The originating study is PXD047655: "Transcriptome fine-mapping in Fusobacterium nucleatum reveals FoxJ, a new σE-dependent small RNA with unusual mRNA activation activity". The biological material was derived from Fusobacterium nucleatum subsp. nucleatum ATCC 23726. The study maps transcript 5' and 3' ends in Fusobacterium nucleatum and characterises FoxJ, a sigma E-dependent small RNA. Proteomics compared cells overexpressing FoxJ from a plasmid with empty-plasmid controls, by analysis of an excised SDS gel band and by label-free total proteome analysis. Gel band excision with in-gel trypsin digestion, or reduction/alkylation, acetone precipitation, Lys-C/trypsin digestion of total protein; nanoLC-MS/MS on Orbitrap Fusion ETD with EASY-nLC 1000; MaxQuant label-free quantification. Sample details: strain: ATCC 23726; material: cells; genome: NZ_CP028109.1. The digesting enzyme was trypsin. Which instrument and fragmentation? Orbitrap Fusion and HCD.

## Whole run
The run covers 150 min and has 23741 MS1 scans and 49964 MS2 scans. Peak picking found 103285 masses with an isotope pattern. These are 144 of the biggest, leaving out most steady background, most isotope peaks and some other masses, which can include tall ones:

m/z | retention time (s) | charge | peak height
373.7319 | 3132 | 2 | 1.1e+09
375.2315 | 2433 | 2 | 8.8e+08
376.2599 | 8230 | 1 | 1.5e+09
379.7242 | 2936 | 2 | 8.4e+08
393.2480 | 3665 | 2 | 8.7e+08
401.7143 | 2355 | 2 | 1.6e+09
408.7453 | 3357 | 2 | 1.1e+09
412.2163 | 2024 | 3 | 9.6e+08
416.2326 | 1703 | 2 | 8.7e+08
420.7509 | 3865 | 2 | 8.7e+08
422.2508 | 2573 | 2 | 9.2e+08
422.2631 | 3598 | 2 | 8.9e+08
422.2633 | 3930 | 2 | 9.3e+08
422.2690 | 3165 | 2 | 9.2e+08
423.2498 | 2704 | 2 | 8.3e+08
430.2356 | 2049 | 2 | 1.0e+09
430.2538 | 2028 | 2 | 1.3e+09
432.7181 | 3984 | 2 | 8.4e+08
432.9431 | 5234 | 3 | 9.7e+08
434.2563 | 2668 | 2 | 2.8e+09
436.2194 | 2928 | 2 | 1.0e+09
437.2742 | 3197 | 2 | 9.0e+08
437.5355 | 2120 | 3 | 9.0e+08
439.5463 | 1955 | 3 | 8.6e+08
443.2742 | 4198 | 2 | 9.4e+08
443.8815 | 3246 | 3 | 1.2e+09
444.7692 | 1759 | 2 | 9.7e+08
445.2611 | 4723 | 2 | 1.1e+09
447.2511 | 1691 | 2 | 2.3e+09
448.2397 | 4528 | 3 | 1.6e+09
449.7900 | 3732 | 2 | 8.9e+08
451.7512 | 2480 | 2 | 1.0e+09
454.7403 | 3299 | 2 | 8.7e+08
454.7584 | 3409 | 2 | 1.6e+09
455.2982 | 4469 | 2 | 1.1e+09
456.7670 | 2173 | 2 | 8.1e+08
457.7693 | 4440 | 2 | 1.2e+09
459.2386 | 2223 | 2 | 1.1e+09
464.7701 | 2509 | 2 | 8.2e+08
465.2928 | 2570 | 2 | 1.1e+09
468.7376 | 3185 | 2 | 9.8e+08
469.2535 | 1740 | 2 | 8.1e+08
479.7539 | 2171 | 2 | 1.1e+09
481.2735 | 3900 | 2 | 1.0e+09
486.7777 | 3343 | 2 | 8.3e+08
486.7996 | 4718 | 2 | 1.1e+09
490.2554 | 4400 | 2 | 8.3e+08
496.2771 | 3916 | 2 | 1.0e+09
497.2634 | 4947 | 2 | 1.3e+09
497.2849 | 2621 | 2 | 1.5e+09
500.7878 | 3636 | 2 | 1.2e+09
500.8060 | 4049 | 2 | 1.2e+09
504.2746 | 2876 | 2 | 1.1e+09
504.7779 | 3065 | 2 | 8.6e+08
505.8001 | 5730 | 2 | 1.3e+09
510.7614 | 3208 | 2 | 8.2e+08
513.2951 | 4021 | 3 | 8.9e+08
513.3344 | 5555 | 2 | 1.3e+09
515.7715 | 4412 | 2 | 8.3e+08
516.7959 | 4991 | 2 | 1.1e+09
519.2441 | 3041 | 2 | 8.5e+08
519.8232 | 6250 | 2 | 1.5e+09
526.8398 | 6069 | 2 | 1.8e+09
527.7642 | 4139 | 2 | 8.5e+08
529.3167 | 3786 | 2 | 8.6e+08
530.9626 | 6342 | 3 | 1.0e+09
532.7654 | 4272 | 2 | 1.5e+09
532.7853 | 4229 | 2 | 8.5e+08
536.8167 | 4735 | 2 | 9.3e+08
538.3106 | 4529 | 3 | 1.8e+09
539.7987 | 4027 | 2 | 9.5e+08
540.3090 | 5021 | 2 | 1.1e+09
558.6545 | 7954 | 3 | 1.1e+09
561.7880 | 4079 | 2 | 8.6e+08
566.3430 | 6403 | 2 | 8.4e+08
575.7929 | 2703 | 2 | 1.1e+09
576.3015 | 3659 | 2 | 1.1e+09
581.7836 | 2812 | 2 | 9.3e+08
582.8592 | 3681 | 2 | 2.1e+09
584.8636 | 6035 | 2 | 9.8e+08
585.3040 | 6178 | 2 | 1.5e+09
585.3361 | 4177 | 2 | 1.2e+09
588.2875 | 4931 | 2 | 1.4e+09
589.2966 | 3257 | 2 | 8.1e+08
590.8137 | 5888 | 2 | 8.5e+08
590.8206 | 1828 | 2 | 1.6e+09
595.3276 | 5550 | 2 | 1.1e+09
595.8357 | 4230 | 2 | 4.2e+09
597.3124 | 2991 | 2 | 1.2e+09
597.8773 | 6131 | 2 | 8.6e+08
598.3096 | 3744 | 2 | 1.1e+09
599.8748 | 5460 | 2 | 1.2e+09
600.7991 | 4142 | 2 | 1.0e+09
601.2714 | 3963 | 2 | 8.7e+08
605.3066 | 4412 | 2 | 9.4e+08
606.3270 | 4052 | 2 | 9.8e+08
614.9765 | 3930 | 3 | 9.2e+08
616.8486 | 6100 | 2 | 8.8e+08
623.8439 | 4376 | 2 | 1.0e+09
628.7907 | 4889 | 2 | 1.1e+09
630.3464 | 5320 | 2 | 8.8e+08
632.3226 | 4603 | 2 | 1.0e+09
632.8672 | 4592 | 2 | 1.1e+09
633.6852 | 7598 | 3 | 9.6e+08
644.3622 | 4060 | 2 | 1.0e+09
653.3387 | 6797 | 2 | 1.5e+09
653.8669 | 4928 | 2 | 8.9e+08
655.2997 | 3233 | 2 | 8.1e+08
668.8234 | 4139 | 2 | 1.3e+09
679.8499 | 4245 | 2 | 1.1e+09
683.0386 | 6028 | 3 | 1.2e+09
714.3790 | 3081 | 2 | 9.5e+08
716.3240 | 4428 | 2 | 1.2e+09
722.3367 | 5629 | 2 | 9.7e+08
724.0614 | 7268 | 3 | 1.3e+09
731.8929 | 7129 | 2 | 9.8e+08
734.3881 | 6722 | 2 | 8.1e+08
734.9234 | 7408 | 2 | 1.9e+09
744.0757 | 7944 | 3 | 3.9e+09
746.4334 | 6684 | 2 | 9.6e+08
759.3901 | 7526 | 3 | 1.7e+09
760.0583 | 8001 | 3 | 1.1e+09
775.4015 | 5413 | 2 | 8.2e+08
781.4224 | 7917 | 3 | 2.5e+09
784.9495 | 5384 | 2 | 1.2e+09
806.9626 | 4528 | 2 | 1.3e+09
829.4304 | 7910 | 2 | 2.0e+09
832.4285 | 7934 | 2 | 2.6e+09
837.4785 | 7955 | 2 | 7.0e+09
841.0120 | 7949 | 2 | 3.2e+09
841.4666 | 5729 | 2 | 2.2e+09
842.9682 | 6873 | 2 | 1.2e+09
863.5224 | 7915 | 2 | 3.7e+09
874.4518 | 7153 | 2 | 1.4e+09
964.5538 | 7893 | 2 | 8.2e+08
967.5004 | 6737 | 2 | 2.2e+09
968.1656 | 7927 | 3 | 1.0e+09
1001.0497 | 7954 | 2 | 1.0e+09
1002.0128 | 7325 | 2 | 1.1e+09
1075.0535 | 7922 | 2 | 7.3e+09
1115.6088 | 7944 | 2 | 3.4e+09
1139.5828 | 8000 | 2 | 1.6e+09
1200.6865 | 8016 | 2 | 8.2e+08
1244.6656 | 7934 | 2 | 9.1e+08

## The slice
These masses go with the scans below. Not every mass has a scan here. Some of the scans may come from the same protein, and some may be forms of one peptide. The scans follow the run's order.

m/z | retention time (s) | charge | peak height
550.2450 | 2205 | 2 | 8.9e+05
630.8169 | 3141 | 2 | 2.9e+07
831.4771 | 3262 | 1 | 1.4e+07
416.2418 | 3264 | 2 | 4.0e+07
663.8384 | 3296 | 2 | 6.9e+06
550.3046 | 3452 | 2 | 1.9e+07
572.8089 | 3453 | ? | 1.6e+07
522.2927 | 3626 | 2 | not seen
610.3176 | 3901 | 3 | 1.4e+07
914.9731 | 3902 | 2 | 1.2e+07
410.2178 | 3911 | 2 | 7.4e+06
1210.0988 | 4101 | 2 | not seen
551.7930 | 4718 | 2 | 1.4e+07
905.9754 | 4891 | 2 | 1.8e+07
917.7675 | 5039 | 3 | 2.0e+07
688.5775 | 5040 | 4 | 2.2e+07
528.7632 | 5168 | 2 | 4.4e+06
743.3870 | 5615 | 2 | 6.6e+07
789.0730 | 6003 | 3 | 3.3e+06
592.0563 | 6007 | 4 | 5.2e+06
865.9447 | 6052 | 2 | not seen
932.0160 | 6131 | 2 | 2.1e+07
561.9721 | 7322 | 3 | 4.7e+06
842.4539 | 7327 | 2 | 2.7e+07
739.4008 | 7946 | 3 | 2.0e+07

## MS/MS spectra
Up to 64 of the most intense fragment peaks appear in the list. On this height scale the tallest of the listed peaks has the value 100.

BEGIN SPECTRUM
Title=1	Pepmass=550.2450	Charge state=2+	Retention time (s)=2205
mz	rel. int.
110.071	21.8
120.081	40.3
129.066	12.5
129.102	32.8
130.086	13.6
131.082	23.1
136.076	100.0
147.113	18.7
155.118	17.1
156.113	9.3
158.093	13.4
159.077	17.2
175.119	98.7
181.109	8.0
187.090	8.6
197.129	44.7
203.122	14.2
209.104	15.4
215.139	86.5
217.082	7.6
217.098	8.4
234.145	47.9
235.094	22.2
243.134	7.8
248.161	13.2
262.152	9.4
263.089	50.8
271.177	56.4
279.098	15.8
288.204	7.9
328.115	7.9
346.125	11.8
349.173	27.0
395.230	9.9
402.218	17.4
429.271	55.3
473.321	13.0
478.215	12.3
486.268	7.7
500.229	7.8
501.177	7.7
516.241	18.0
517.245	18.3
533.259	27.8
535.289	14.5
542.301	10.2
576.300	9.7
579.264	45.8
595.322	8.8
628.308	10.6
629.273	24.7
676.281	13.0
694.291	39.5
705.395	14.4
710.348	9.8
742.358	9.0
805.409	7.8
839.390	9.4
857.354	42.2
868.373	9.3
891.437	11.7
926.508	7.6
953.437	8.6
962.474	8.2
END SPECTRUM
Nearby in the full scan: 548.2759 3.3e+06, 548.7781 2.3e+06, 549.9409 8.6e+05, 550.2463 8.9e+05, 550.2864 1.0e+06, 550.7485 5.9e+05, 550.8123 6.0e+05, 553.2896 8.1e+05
Identified fragments: 129.102 y1-H2O; 130.086 y1-NH3; 136.076 immonium Y; 147.113 y1; 215.139 a2; 234.145 y2; 243.134 b2; 328.115 DTE-H2O internal; 346.125 DTE internal; 349.173 y3; 478.215 y4; 579.264 y5; 676.281 y6-H2O; 694.291 y6; 857.354 y7
Assignment: EIYDTEDSK (prob. 0.99)

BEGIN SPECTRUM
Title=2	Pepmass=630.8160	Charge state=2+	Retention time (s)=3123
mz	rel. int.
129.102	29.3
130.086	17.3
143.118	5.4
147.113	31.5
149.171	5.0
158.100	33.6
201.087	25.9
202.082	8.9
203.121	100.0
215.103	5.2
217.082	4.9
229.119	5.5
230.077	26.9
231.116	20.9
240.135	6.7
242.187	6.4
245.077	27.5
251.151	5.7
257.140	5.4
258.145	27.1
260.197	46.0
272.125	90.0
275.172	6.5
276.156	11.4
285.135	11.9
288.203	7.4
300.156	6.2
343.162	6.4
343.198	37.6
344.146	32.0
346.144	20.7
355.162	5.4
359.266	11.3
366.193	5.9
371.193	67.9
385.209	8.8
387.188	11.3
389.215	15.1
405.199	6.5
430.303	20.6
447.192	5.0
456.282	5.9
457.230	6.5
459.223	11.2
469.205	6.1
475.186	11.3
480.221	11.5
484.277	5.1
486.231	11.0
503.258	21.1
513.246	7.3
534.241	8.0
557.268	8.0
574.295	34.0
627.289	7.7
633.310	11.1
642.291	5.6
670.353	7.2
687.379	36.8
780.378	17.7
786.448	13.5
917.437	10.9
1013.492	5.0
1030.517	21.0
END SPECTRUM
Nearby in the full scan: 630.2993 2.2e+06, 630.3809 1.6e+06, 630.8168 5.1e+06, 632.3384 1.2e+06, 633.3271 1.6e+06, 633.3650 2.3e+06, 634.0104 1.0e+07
Identified fragments: 129.102 y1-H2O; 130.086 y1-NH3; 147.113 y1; 203.121 a2; 231.116 b2; 258.145 y2-NH3; 275.172 y2; 344.146 VDE internal; 346.144 b3; 389.215 y3; 447.192 a4; 457.230 DEVL internal; 475.186 b4; 486.231 y4-NH3; 503.258 y4; 557.268 y5-NH3; 574.295 y5; 670.353 y6-NH3; 687.379 y6; 786.448 y7; 1013.492 y9-NH3; 1030.517 y9
Assignment: MVDEVLANNQK (prob. 0.99)
Probable co-eluting peptide: NDIHFVEEEK (2+, m/z 630.30): 230.077 b2; 276.156 y2; 343.162 b3; 405.199 y3; 480.221 b4; 534.241 y4; 627.289 b5; 633.310 y5; 780.378 y6; 917.437 y7

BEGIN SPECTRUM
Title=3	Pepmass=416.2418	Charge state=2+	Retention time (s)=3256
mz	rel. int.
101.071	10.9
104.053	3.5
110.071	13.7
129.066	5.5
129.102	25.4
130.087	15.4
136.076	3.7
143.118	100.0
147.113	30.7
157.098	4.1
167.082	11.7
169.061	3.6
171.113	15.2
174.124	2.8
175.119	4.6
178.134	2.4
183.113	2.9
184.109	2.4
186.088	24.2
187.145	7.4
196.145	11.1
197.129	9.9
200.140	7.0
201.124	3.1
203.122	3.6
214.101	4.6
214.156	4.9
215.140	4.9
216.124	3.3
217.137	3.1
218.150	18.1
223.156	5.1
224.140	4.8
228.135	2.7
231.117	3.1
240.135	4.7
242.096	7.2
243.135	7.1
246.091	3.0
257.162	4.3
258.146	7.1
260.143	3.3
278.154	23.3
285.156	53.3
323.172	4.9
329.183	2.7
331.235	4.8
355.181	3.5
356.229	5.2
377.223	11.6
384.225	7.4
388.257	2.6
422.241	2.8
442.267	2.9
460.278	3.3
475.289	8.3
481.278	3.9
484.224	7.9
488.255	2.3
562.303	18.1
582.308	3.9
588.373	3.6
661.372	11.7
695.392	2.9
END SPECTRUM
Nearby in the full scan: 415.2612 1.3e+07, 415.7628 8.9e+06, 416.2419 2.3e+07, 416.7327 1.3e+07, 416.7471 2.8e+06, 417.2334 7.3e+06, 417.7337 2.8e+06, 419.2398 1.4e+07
Identified fragments: 101.071 immonium Q; 104.053 immonium M; 129.102 y1-H2O; 130.087 y1-NH3; 143.118 a2; 147.113 y1; 171.113 b2; 260.143 y2-H2O; 278.154 y2; 285.156 VGQ internal; 377.223 y3; 384.225 VGQV internal; 488.255 y4-NH3; 562.303 y5; 661.372 y6
Assignment: GIVGQVMK (prob. 0.99)

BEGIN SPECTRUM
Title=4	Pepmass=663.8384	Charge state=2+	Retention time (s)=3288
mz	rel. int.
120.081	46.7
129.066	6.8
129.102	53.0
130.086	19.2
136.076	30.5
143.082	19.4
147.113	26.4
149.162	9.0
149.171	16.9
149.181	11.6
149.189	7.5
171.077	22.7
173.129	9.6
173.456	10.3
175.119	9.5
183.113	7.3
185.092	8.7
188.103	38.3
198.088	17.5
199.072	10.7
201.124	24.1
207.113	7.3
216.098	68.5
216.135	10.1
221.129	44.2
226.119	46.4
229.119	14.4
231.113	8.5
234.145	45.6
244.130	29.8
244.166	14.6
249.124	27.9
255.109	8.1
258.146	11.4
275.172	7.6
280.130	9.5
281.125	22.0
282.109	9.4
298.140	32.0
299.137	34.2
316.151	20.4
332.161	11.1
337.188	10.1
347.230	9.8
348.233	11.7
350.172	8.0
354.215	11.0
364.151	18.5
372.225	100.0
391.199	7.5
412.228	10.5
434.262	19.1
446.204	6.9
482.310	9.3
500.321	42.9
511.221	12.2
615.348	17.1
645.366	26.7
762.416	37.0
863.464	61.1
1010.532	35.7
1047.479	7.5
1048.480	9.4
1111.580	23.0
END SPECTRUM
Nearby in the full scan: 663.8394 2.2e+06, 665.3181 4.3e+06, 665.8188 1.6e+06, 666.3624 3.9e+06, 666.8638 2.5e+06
Identified fragments: 120.081 immonium F; 129.102 y1-H2O; 130.086 y1-NH3; 147.113 y1; 188.103 a2; 198.088 b2-H2O; 199.072 b2-NH3; 216.098 b2; 216.135 DK-CO internal; 221.129 TF-CO internal; 226.119 PQ internal; 231.113 TF-H2O internal; 244.130 DK internal; 249.124 TF internal; 258.146 y2-NH3; 275.172 y2; 299.137 b3-H2O; 332.161 TTF-H2O internal; 350.172 TTF internal; 354.215 y3-H2O; 364.151 TFD internal; 372.225 y3; 391.199 FDK internal; 446.204 b4-H2O; 482.310 y4-H2O; 500.321 y4; 511.221 FTFD internal; 615.348 y5; 762.416 y6; 863.464 y7; 1010.532 y8; 1111.580 y9
Assignment: NTTFTFDKPQK (prob. 0.99)

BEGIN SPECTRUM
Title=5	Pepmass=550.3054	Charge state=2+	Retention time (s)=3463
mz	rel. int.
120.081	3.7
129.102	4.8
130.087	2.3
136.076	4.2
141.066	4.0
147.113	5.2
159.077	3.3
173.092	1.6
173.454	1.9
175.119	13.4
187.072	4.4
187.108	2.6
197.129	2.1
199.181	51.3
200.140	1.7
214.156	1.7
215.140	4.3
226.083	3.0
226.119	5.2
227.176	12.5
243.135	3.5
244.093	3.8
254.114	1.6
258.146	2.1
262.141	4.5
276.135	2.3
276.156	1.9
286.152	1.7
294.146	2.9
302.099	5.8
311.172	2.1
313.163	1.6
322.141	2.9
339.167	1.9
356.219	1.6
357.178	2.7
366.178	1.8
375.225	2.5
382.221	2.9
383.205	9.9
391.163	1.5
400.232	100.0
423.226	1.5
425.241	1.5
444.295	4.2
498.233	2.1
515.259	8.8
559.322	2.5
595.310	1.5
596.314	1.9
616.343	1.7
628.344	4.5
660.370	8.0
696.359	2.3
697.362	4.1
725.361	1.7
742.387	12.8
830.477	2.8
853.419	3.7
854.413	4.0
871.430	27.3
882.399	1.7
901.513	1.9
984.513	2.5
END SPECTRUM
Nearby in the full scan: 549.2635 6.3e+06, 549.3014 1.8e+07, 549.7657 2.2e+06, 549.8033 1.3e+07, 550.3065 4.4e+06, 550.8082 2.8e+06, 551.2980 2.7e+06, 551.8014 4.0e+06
Identified fragments: 129.102 y1-H2O; 130.087 y1-NH3; 147.113 y1; 187.108 y2-NH3; 214.156 a2; 616.343 y6
Assignment: QIELIQNGGK (prob. 0.50); else IEGRTAVPEK (prob. 0.05); else other (prob. 0.45)
Probable co-eluting peptide: EAAGITDGLVR (2+, m/z 551.30): 175.119 y1; 444.295 y4; 559.322 y5; 660.370 y6; 830.477 y8; 901.513 y9

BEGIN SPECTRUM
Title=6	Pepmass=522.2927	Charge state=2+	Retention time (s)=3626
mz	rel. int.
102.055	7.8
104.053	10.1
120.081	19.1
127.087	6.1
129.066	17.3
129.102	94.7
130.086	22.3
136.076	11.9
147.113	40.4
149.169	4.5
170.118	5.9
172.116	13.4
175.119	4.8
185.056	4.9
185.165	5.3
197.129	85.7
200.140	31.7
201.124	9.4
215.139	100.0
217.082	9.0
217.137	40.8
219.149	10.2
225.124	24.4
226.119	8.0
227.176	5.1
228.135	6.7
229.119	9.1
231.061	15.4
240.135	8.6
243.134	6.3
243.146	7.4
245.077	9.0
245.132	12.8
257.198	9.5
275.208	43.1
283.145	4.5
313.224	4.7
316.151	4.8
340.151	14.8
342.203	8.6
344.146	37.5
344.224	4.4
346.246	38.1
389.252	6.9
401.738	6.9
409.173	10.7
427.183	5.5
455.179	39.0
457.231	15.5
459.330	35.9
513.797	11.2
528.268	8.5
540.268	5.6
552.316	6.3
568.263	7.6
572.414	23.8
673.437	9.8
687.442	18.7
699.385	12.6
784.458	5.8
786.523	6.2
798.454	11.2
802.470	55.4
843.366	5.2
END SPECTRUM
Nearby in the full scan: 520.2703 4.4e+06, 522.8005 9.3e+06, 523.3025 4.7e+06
Identified fragments: 104.053 immonium M; 120.081 immonium F; 129.102 y1-H2O; 130.086 y1-NH3; 136.076 immonium Y; 147.113 y1; 217.137 a2; 245.132 b2; 257.198 y2-H2O; 275.208 y2; 389.252 y3; 552.316 y4; 699.385 y5; 798.454 y6
Assignment: MLVFYNKK at M+1 (prob. 0.99)

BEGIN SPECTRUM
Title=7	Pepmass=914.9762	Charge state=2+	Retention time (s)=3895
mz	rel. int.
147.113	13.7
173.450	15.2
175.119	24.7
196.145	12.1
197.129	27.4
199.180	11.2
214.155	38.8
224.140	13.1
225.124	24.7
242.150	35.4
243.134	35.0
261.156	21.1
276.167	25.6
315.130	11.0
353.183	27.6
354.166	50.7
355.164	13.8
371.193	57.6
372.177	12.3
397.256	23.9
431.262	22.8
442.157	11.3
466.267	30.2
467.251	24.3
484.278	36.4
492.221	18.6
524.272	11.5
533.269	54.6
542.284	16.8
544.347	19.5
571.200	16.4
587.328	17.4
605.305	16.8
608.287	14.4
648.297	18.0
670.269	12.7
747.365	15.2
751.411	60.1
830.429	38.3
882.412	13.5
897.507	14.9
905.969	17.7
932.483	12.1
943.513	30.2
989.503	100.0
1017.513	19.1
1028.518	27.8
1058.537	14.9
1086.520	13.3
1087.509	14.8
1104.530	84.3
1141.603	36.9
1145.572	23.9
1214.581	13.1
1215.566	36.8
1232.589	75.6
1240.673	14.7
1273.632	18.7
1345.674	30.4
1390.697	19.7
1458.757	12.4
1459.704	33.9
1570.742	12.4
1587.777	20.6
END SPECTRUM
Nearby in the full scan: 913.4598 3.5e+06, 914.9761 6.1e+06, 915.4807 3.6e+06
Identified fragments: 175.119 y1; 214.155 a2; 224.140 b2-H2O; 225.124 b2-NH3; 242.150 b2; 243.134 IE internal; 276.167 y2; 353.183 b3-H2O; 354.166 b3-NH3; 371.193 b3; 466.267 b4-H2O; 467.251 b4-NH3; 484.278 b4; 533.269 y4; 608.287 y11-NH3++; 648.297 y5; 747.365 y6; 905.969 parent-H2O++; 932.483 y8; 989.503 y9; 1086.520 y10-H2O; 1087.509 y10-NH3; 1104.530 y10; 1214.581 y11-H2O; 1215.566 y11-NH3; 1232.589 y11; 1345.674 y12; 1458.757 y13
Assignment: QIELIQN(deam)GGKVDQETR (prob. 0.90); else QIELIENGGKVDQETR (prob. 0.10)

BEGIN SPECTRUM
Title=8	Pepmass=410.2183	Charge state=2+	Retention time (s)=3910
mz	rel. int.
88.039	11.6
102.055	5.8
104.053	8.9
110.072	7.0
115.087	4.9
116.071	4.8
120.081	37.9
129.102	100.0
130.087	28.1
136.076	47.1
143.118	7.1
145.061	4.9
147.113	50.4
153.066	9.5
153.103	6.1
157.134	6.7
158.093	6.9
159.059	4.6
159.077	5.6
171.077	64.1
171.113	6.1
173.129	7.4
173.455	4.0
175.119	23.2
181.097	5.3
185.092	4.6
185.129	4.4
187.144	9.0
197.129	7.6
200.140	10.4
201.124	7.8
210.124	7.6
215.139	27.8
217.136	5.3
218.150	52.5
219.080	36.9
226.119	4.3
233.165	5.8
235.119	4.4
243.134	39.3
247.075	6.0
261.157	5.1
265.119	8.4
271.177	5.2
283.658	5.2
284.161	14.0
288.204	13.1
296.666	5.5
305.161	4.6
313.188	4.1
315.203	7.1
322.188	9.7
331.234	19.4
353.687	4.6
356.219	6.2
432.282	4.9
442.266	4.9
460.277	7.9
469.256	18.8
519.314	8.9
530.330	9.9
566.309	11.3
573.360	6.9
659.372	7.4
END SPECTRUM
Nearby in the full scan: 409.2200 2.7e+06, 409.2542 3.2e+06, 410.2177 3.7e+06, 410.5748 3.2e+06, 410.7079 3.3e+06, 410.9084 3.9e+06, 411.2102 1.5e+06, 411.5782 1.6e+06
Identified fragments: 88.039 a1; 102.055 immonium E; 104.053 immonium M; 129.102 y1-H2O; 130.087 y1-NH3; 147.113 y1; 200.140 y2-H2O; 201.124 y2-NH3; 218.150 y2; 219.080 a2; 247.075 b2; 331.234 y3; 356.219 LEI internal; 442.266 y4-H2O; 460.277 y4; 573.360 y5
Assignment: DMLEIAK (prob. 0.90)

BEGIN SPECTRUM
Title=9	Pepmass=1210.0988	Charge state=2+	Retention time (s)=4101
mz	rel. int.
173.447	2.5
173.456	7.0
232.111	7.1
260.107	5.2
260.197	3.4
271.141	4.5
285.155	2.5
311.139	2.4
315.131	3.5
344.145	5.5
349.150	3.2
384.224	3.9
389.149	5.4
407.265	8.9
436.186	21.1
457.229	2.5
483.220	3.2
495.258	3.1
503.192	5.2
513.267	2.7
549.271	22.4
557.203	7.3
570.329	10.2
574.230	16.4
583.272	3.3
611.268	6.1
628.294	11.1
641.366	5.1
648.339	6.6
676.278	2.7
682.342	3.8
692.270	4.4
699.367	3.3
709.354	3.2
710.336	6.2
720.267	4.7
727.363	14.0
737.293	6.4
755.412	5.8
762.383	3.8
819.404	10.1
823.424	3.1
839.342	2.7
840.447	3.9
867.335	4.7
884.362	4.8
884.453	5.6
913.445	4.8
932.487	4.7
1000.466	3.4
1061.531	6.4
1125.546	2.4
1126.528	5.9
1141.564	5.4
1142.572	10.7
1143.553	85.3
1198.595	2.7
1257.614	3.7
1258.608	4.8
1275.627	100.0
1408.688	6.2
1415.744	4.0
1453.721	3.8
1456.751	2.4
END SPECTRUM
Identified fragments: none
Assignment: unidentified

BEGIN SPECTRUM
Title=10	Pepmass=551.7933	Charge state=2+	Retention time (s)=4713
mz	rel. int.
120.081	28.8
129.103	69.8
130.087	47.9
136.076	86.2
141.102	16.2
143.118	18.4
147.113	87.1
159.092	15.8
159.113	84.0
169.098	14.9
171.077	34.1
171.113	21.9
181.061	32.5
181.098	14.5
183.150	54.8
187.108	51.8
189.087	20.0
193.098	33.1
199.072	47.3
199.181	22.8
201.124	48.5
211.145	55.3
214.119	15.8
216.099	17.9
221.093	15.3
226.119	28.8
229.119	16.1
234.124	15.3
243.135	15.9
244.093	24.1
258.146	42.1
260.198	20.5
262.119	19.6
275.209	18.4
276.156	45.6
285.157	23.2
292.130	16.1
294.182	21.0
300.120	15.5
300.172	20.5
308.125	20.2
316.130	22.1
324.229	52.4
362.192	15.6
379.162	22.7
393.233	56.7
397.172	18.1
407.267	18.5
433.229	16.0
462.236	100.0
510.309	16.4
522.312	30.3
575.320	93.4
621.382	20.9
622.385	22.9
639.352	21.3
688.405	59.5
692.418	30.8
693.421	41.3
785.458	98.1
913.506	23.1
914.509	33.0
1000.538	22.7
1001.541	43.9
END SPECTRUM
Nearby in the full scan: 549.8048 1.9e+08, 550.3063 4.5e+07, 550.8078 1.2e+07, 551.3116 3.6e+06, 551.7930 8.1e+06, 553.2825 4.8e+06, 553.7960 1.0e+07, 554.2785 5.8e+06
Identified fragments: 129.103 y1-H2O; 130.087 y1-NH3; 147.113 y1; 159.092 immonium W; 189.087 a2; 199.072 b2-H2O; 258.146 y2-H2O; 276.156 y2; 300.120 b3-H2O; 324.229 PLL internal; 393.233 y6++; 397.172 b4-H2O; 462.236 y3; 510.309 PLLW internal; 575.320 y4; 639.352 PLLWE internal; 688.405 y5; 785.458 y6
Assignment: ESTPLLWEK (prob. 0.99)

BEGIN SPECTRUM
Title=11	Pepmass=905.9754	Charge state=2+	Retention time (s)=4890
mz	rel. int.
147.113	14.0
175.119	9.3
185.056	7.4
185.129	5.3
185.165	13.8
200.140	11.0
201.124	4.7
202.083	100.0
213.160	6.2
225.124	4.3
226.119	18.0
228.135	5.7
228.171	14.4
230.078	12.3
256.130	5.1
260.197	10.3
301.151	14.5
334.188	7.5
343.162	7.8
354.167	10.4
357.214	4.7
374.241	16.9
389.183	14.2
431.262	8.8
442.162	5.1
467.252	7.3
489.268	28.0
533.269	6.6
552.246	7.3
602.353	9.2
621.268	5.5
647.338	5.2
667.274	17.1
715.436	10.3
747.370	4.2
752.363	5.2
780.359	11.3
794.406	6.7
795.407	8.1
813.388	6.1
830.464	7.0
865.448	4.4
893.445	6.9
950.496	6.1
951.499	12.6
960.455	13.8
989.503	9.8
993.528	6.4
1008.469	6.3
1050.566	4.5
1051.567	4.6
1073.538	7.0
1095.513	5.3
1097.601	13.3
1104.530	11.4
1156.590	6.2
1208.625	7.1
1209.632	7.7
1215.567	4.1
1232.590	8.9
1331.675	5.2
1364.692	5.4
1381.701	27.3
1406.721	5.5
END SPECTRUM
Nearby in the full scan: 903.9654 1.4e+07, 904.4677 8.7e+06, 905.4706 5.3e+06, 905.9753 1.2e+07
Identified fragments: 147.113 y1; 185.056 b2-NH3; 202.083 b2; 260.197 y2; 301.151 b3; 357.214 y3-NH3; 374.241 y3; 442.162 YYD internal; 1381.701 y11
Assignment: SNVKPEYYDLLNNIK at M+1 (prob. 0.80); else other (prob. 0.20)

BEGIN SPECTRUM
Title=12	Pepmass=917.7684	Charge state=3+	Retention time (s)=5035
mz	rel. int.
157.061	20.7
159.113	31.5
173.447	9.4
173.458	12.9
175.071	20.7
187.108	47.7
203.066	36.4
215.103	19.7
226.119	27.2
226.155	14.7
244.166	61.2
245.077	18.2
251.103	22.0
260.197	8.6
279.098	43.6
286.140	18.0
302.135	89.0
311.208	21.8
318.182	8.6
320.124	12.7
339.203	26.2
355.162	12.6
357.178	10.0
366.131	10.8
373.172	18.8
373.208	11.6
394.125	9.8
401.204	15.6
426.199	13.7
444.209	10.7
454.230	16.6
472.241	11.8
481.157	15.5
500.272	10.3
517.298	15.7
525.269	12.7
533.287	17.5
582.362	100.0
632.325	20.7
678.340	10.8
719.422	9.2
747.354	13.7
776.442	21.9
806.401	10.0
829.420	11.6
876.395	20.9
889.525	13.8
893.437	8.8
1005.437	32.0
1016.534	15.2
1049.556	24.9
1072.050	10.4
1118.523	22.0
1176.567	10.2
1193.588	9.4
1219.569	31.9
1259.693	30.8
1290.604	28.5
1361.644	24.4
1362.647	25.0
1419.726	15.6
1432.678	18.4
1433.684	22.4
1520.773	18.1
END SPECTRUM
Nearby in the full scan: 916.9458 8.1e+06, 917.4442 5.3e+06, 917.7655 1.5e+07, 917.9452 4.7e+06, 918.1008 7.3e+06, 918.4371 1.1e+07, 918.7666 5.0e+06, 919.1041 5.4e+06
Identified fragments: 175.071 a2; 203.066 b2; 226.119 PGA internal; 226.155 y2-H2O; 244.166 y2; 339.203 PGAL internal; 366.131 b3; 394.125 DYD internal; 481.157 b4; 582.362 y6; 678.340 PIC(cam)LGH internal; 719.422 y7; 776.442 y8; 829.420 y15++; 889.525 y9; 1049.556 y10; 1193.588 y22++; 1259.693 y12; 1419.726 y13; 1520.773 y14
Assignment: SDYDESGINLHTC(cam)PIC(cam)LGHPGALPK (prob. 0.99)
Probable co-eluting peptide: SVDVAAATLEEDDQELK (2+, m/z 916.94): 187.108 b2; 260.197 y2; 302.135 b3; 401.204 b4; 472.241 b5; 517.298 y4; 632.325 y5; 747.354 y6; 876.395 y7; 1005.437 y8; 1118.523 y9; 1219.569 y10; 1290.604 y11; 1361.644 y12; 1432.678 y13

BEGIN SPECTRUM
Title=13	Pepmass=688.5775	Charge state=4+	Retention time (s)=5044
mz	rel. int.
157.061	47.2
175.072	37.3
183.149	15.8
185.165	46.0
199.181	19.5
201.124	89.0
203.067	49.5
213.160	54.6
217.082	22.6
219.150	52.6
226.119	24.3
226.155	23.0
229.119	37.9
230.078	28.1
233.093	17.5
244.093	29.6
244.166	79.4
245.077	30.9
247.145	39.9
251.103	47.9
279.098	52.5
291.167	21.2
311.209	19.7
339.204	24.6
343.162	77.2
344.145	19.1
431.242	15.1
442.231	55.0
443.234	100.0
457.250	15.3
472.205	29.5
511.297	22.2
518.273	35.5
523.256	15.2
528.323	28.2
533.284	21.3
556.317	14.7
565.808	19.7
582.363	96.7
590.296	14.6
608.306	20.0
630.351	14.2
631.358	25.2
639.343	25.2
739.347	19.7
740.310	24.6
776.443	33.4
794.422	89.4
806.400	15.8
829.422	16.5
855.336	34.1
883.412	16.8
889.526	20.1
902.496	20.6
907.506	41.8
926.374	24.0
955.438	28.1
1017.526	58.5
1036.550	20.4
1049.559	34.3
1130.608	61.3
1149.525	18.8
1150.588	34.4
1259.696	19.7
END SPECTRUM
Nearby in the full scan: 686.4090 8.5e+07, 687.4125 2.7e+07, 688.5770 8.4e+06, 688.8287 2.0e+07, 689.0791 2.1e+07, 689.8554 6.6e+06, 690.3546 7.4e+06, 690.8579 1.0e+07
The same neutral mass as scan 12, at another charge and at about the same time. The peaks in common include that scan's b2, y2, y6, y8, y9, y10, y12 and y15++.
Identified fragments: 175.072 a2; 203.067 b2; 226.155 y2-H2O; 244.166 y2; 582.363 y6; 630.351 y12++; 776.443 y8; 829.422 y15++; 889.526 y9; 1049.559 y10; 1259.696 y12
Assignment: SDYDESGINLHTC(cam)PIC(cam)LGHPGALPK (prob. 0.90)

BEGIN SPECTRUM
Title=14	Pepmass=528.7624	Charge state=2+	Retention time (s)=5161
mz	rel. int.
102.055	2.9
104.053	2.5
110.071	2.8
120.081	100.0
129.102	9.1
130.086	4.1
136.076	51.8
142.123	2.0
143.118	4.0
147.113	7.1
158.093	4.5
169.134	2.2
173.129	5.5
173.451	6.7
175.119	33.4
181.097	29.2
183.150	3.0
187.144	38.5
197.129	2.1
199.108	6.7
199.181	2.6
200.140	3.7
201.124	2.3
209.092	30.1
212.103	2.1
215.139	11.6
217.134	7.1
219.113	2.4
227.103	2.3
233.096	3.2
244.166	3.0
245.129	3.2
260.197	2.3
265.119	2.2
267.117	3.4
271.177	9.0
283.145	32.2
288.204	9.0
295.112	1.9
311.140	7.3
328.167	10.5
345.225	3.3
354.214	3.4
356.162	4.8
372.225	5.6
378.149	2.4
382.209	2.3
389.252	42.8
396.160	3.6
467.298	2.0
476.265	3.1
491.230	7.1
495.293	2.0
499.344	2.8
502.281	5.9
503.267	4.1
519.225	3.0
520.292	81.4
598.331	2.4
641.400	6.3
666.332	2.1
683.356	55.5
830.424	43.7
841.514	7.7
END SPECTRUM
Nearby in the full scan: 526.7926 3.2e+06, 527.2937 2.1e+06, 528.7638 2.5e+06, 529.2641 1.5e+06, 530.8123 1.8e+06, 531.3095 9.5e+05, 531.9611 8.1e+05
Identified fragments: 102.055 a1; 104.053 immonium M; 120.081 immonium F; 136.076 immonium Y; 158.093 y1-NH3; 175.119 y1; 187.144 TI-CO internal; 197.129 TI-H2O internal; 199.108 a2; 209.092 b2-H2O; 215.139 TI internal; 217.134 PF-CO internal; 227.103 b2; 233.096 MT internal; 245.129 PF internal; 267.117 YM-CO internal; 271.177 y2-NH3; 283.145 FY-CO internal; 288.204 y2; 295.112 YM internal; 311.140 FY internal; 356.162 b3-H2O; 372.225 y3-NH3; 378.149 YMT-H2O internal; 389.252 y3; 396.160 YMT internal; 502.281 y4-H2O; 503.267 y4-NH3; 519.225 b4-H2O; 520.292 y4; 666.332 y5-NH3; 683.356 y5; 830.424 y6
Assignment: EPFYMTIR (prob. 0.99)

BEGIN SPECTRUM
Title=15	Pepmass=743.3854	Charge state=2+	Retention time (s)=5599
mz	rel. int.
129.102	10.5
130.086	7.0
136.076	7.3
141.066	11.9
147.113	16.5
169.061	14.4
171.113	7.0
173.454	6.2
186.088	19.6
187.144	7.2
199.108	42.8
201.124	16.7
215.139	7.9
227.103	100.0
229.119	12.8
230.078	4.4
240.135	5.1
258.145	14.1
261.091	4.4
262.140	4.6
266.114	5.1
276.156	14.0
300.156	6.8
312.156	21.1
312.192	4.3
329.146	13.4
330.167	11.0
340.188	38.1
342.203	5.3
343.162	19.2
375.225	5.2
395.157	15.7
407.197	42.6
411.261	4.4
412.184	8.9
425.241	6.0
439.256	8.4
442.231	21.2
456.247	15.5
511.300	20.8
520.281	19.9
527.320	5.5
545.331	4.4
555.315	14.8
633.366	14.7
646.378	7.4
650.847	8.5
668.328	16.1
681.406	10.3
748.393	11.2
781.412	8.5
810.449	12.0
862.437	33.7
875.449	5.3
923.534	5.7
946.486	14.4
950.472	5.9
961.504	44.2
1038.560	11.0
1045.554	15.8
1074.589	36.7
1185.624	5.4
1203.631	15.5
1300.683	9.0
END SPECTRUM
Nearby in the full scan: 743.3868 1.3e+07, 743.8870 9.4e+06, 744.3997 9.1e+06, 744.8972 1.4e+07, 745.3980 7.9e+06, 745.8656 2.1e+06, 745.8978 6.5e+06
Identified fragments: 129.102 y1-H2O; 130.086 y1-NH3; 147.113 y1; 169.061 b2-NH3; 186.088 b2; 258.145 y2-H2O; 266.114 b3-NH3; 276.156 y2; 329.146 VND internal; 340.188 PEI internal; 342.203 EIV internal; 343.162 NDL internal; 395.157 b4-NH3; 407.197 y3; 412.184 b4; 439.256 PEIV internal; 442.231 IVND internal; 456.247 EIVN internal; 520.281 y4; 633.366 y5; 650.847 y11++; 668.328 PEIVND internal; 748.393 y6; 862.437 y7; 961.504 y8; 1074.589 y9; 1185.624 y10-H2O; 1203.631 y10; 1300.683 y11
Assignment: ANPEIVNDLIMEK (prob. 0.99)

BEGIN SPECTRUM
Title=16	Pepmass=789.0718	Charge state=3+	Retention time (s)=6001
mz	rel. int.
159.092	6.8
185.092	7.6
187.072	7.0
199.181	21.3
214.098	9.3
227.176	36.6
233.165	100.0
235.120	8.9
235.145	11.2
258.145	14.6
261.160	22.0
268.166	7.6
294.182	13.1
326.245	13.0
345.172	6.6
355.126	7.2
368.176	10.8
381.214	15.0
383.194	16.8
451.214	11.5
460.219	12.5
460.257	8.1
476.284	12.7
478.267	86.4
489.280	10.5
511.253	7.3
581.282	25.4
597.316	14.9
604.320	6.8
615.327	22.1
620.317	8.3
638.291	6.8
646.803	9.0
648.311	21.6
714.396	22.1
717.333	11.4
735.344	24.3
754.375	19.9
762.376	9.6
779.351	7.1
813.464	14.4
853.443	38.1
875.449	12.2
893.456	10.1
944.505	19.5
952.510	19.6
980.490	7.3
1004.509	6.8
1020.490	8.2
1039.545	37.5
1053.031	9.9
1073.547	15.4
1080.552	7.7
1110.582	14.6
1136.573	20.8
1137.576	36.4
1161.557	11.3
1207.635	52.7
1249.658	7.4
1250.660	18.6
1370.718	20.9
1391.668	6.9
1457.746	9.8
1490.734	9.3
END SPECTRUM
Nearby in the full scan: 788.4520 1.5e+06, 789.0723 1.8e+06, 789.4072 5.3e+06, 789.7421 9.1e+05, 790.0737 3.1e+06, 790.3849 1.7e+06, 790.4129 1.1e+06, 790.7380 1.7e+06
Identified fragments: 185.092 SP internal; 233.165 a2; 235.120 HP internal; 261.160 b2; 268.166 PGL internal; 294.182 y2; 381.214 y3; 383.194 PGLD internal; 460.257 y4-H2O; 478.267 y4; 511.253 PGLDQ internal; 597.316 y5-H2O; 615.327 y5; 648.311 PGLDQH internal; 714.396 y6; 754.375 b7-NH3; 813.464 y7; 944.505 y8; 1004.509 y18++; 1053.031 y19++; 1073.547 y9; 1370.718 y12; 1457.746 y13
Assignment: LFPGLDQHSPSLEMVVHPSFK (prob. 0.99)
Probable co-eluting peptide: LLVLGGFLASDERGK (2+, m/z 787.95): 227.176 b2; 326.245 b3; 489.280 y4; 762.376 y7; 1136.573 y11; 1249.658 y12

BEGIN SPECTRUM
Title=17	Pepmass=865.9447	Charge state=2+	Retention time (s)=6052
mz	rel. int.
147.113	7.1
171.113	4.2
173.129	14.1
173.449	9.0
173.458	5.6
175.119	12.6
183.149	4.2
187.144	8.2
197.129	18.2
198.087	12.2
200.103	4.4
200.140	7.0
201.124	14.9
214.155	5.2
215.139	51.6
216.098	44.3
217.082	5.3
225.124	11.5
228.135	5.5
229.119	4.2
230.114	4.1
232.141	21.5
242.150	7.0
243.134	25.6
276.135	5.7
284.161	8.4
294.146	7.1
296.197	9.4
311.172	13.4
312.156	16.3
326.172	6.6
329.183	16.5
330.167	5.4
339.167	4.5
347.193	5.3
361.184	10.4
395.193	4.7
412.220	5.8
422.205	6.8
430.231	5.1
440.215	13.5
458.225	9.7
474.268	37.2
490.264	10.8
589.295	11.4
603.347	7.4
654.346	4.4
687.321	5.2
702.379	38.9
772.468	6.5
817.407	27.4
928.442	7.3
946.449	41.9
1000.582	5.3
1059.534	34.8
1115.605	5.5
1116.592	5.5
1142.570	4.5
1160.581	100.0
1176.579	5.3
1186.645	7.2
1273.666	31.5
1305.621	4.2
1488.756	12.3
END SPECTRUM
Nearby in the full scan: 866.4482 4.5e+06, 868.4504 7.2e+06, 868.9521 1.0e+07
Identified fragments: 173.129 IS-CO internal; 175.119 y1; 198.087 SQ-H2O internal; 201.124 IS internal; 214.155 QI-CO internal; 215.139 a2; 216.098 SQ internal; 225.124 b2-H2O; 229.119 DL internal; 232.141 y2; 242.150 QI internal; 243.134 b2; 311.172 ISQ-H2O internal; 312.156 b3-H2O; 329.183 ISQ internal; 330.167 b3; 361.184 y3; 430.231 a4; 440.215 b4-H2O; 458.225 b4; 474.268 y4; 589.295 y5; 654.346 b6-H2O; 702.379 y6; 817.407 y7; 928.442 y8-H2O; 946.449 y8; 1059.534 y9; 1142.570 y10-H2O; 1160.581 y10; 1273.666 y11; 1488.756 y13
Assignment: EISQITLEDLDIEGR (prob. 0.99)

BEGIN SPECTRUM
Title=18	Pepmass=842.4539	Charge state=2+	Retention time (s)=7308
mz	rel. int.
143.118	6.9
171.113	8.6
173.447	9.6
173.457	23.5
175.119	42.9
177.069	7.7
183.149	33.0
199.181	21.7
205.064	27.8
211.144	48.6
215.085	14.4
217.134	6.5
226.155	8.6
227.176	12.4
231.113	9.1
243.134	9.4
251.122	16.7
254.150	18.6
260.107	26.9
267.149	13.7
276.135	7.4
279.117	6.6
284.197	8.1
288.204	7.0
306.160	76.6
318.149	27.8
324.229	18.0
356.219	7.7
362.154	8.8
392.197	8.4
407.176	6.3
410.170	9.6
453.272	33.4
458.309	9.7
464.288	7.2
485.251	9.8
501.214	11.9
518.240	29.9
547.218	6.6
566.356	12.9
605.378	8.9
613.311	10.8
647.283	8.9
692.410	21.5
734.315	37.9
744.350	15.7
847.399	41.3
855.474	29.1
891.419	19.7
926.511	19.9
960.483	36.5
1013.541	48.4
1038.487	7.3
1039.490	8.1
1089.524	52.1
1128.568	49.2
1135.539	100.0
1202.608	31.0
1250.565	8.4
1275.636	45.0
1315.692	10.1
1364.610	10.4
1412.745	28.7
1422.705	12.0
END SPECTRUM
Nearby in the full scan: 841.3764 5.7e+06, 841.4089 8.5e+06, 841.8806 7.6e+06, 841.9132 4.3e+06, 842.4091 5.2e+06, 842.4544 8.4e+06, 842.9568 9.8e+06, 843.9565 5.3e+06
Identified fragments: 175.119 y1; 254.150 b3-H2O; 306.160 y2; 324.229 IPL internal; 356.219 LIE internal; 453.272 PLIE internal; 464.288 b5-H2O; 501.214 y4-NH3; 518.240 y4; 566.356 PLIEI internal; 647.283 y5; 734.315 y6; 847.399 y7; 960.483 y8; 1089.524 y9; 1202.608 y10; 1315.692 y11; 1412.745 y12
Assignment: ASIPLIEIISEPDMR (prob. 0.99)
Probable co-eluting peptide: GAMFFDSAYSFGIIR (2+, m/z 841.41): 260.107 b3; 288.204 y2; 407.176 b4; 458.309 y4; 605.378 y5; 692.410 y6; 855.474 y7; 926.511 y8; 1013.541 y9; 1128.568 y10; 1275.636 y11; 1422.705 y12

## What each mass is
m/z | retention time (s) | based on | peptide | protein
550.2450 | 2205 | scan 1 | EIYDTEDSK | DUF2194 domain-containing protein (D5RBW9)
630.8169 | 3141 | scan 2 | MVDEVLANNQK | gatB
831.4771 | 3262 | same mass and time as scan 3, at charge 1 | GIVGQVMK | gatB
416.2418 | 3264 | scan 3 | GIVGQVMK | gatB
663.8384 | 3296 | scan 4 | NTTFTFDKPQK | DUF2194 domain-containing protein (D5RBW9)
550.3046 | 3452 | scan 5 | QIELIQNGGK (uncertain) | gatB, if the peptide is right
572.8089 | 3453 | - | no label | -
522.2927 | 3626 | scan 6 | MLVFYNKK at M+1 | DUF2194 domain-containing protein (D5RBW9)
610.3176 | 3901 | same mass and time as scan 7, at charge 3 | QIELIQN(deam)GGKVDQETR | gatB
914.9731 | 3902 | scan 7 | QIELIQN(deam)GGKVDQETR | gatB
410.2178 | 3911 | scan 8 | DMLEIAK | DUF2194 domain-containing protein (D5RBW9)
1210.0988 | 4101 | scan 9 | no label | -
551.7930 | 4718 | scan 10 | ESTPLLWEK | DUF2194 domain-containing protein (D5RBW9)
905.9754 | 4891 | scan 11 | SNVKPEYYDLLNNIK at M+1 (uncertain) | Outer membrane protein (Q8RGN8) (or a close relative), if the peptide is right
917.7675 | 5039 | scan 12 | SDYDESGINLHTC(cam)PIC(cam)LGHPGALPK | gatB
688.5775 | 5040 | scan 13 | SDYDESGINLHTC(cam)PIC(cam)LGHPGALPK | gatB
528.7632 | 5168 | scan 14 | EPFYMTIR | DUF2194 domain-containing protein (D5RBW9)
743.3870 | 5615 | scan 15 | ANPEIVNDLIMEK | gatB
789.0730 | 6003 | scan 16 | LFPGLDQHSPSLEMVVHPSFK | DUF2194 domain-containing protein (D5RBW9)
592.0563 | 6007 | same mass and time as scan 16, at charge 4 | LFPGLDQHSPSLEMVVHPSFK | DUF2194 domain-containing protein (D5RBW9)
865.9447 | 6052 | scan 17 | EISQITLEDLDIEGR | DUF2194 domain-containing protein (D5RBW9)
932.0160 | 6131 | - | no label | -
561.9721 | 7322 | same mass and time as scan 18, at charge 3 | ASIPLIEIISEPDMR | gatB
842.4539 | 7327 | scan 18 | ASIPLIEIISEPDMR | gatB
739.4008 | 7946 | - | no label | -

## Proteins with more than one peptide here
- Scans 1, 4, 6, 8, 10, 14, 16 and 17: 8 peptides of DUF2194 domain-containing protein (HMPREF0397_0704, D5RBW9). These scans cover residues 53-71, 174-194, 209-217, 298-304, 329-343, 567-574 and 590-598 of its 618 residues.
- Scans 2, 3, 7, 12, 13, 15 and 18: 6 peptides of Aspartyl/glutamyl-tRNA(Asn/Gln) amidotransferase subunit B (gatB, Q8R680). These scans cover residues 29-53, 148-162, 235-250, 425-435, 454-461 and 467-479 of its 481 residues. Scan 5 may belong here too.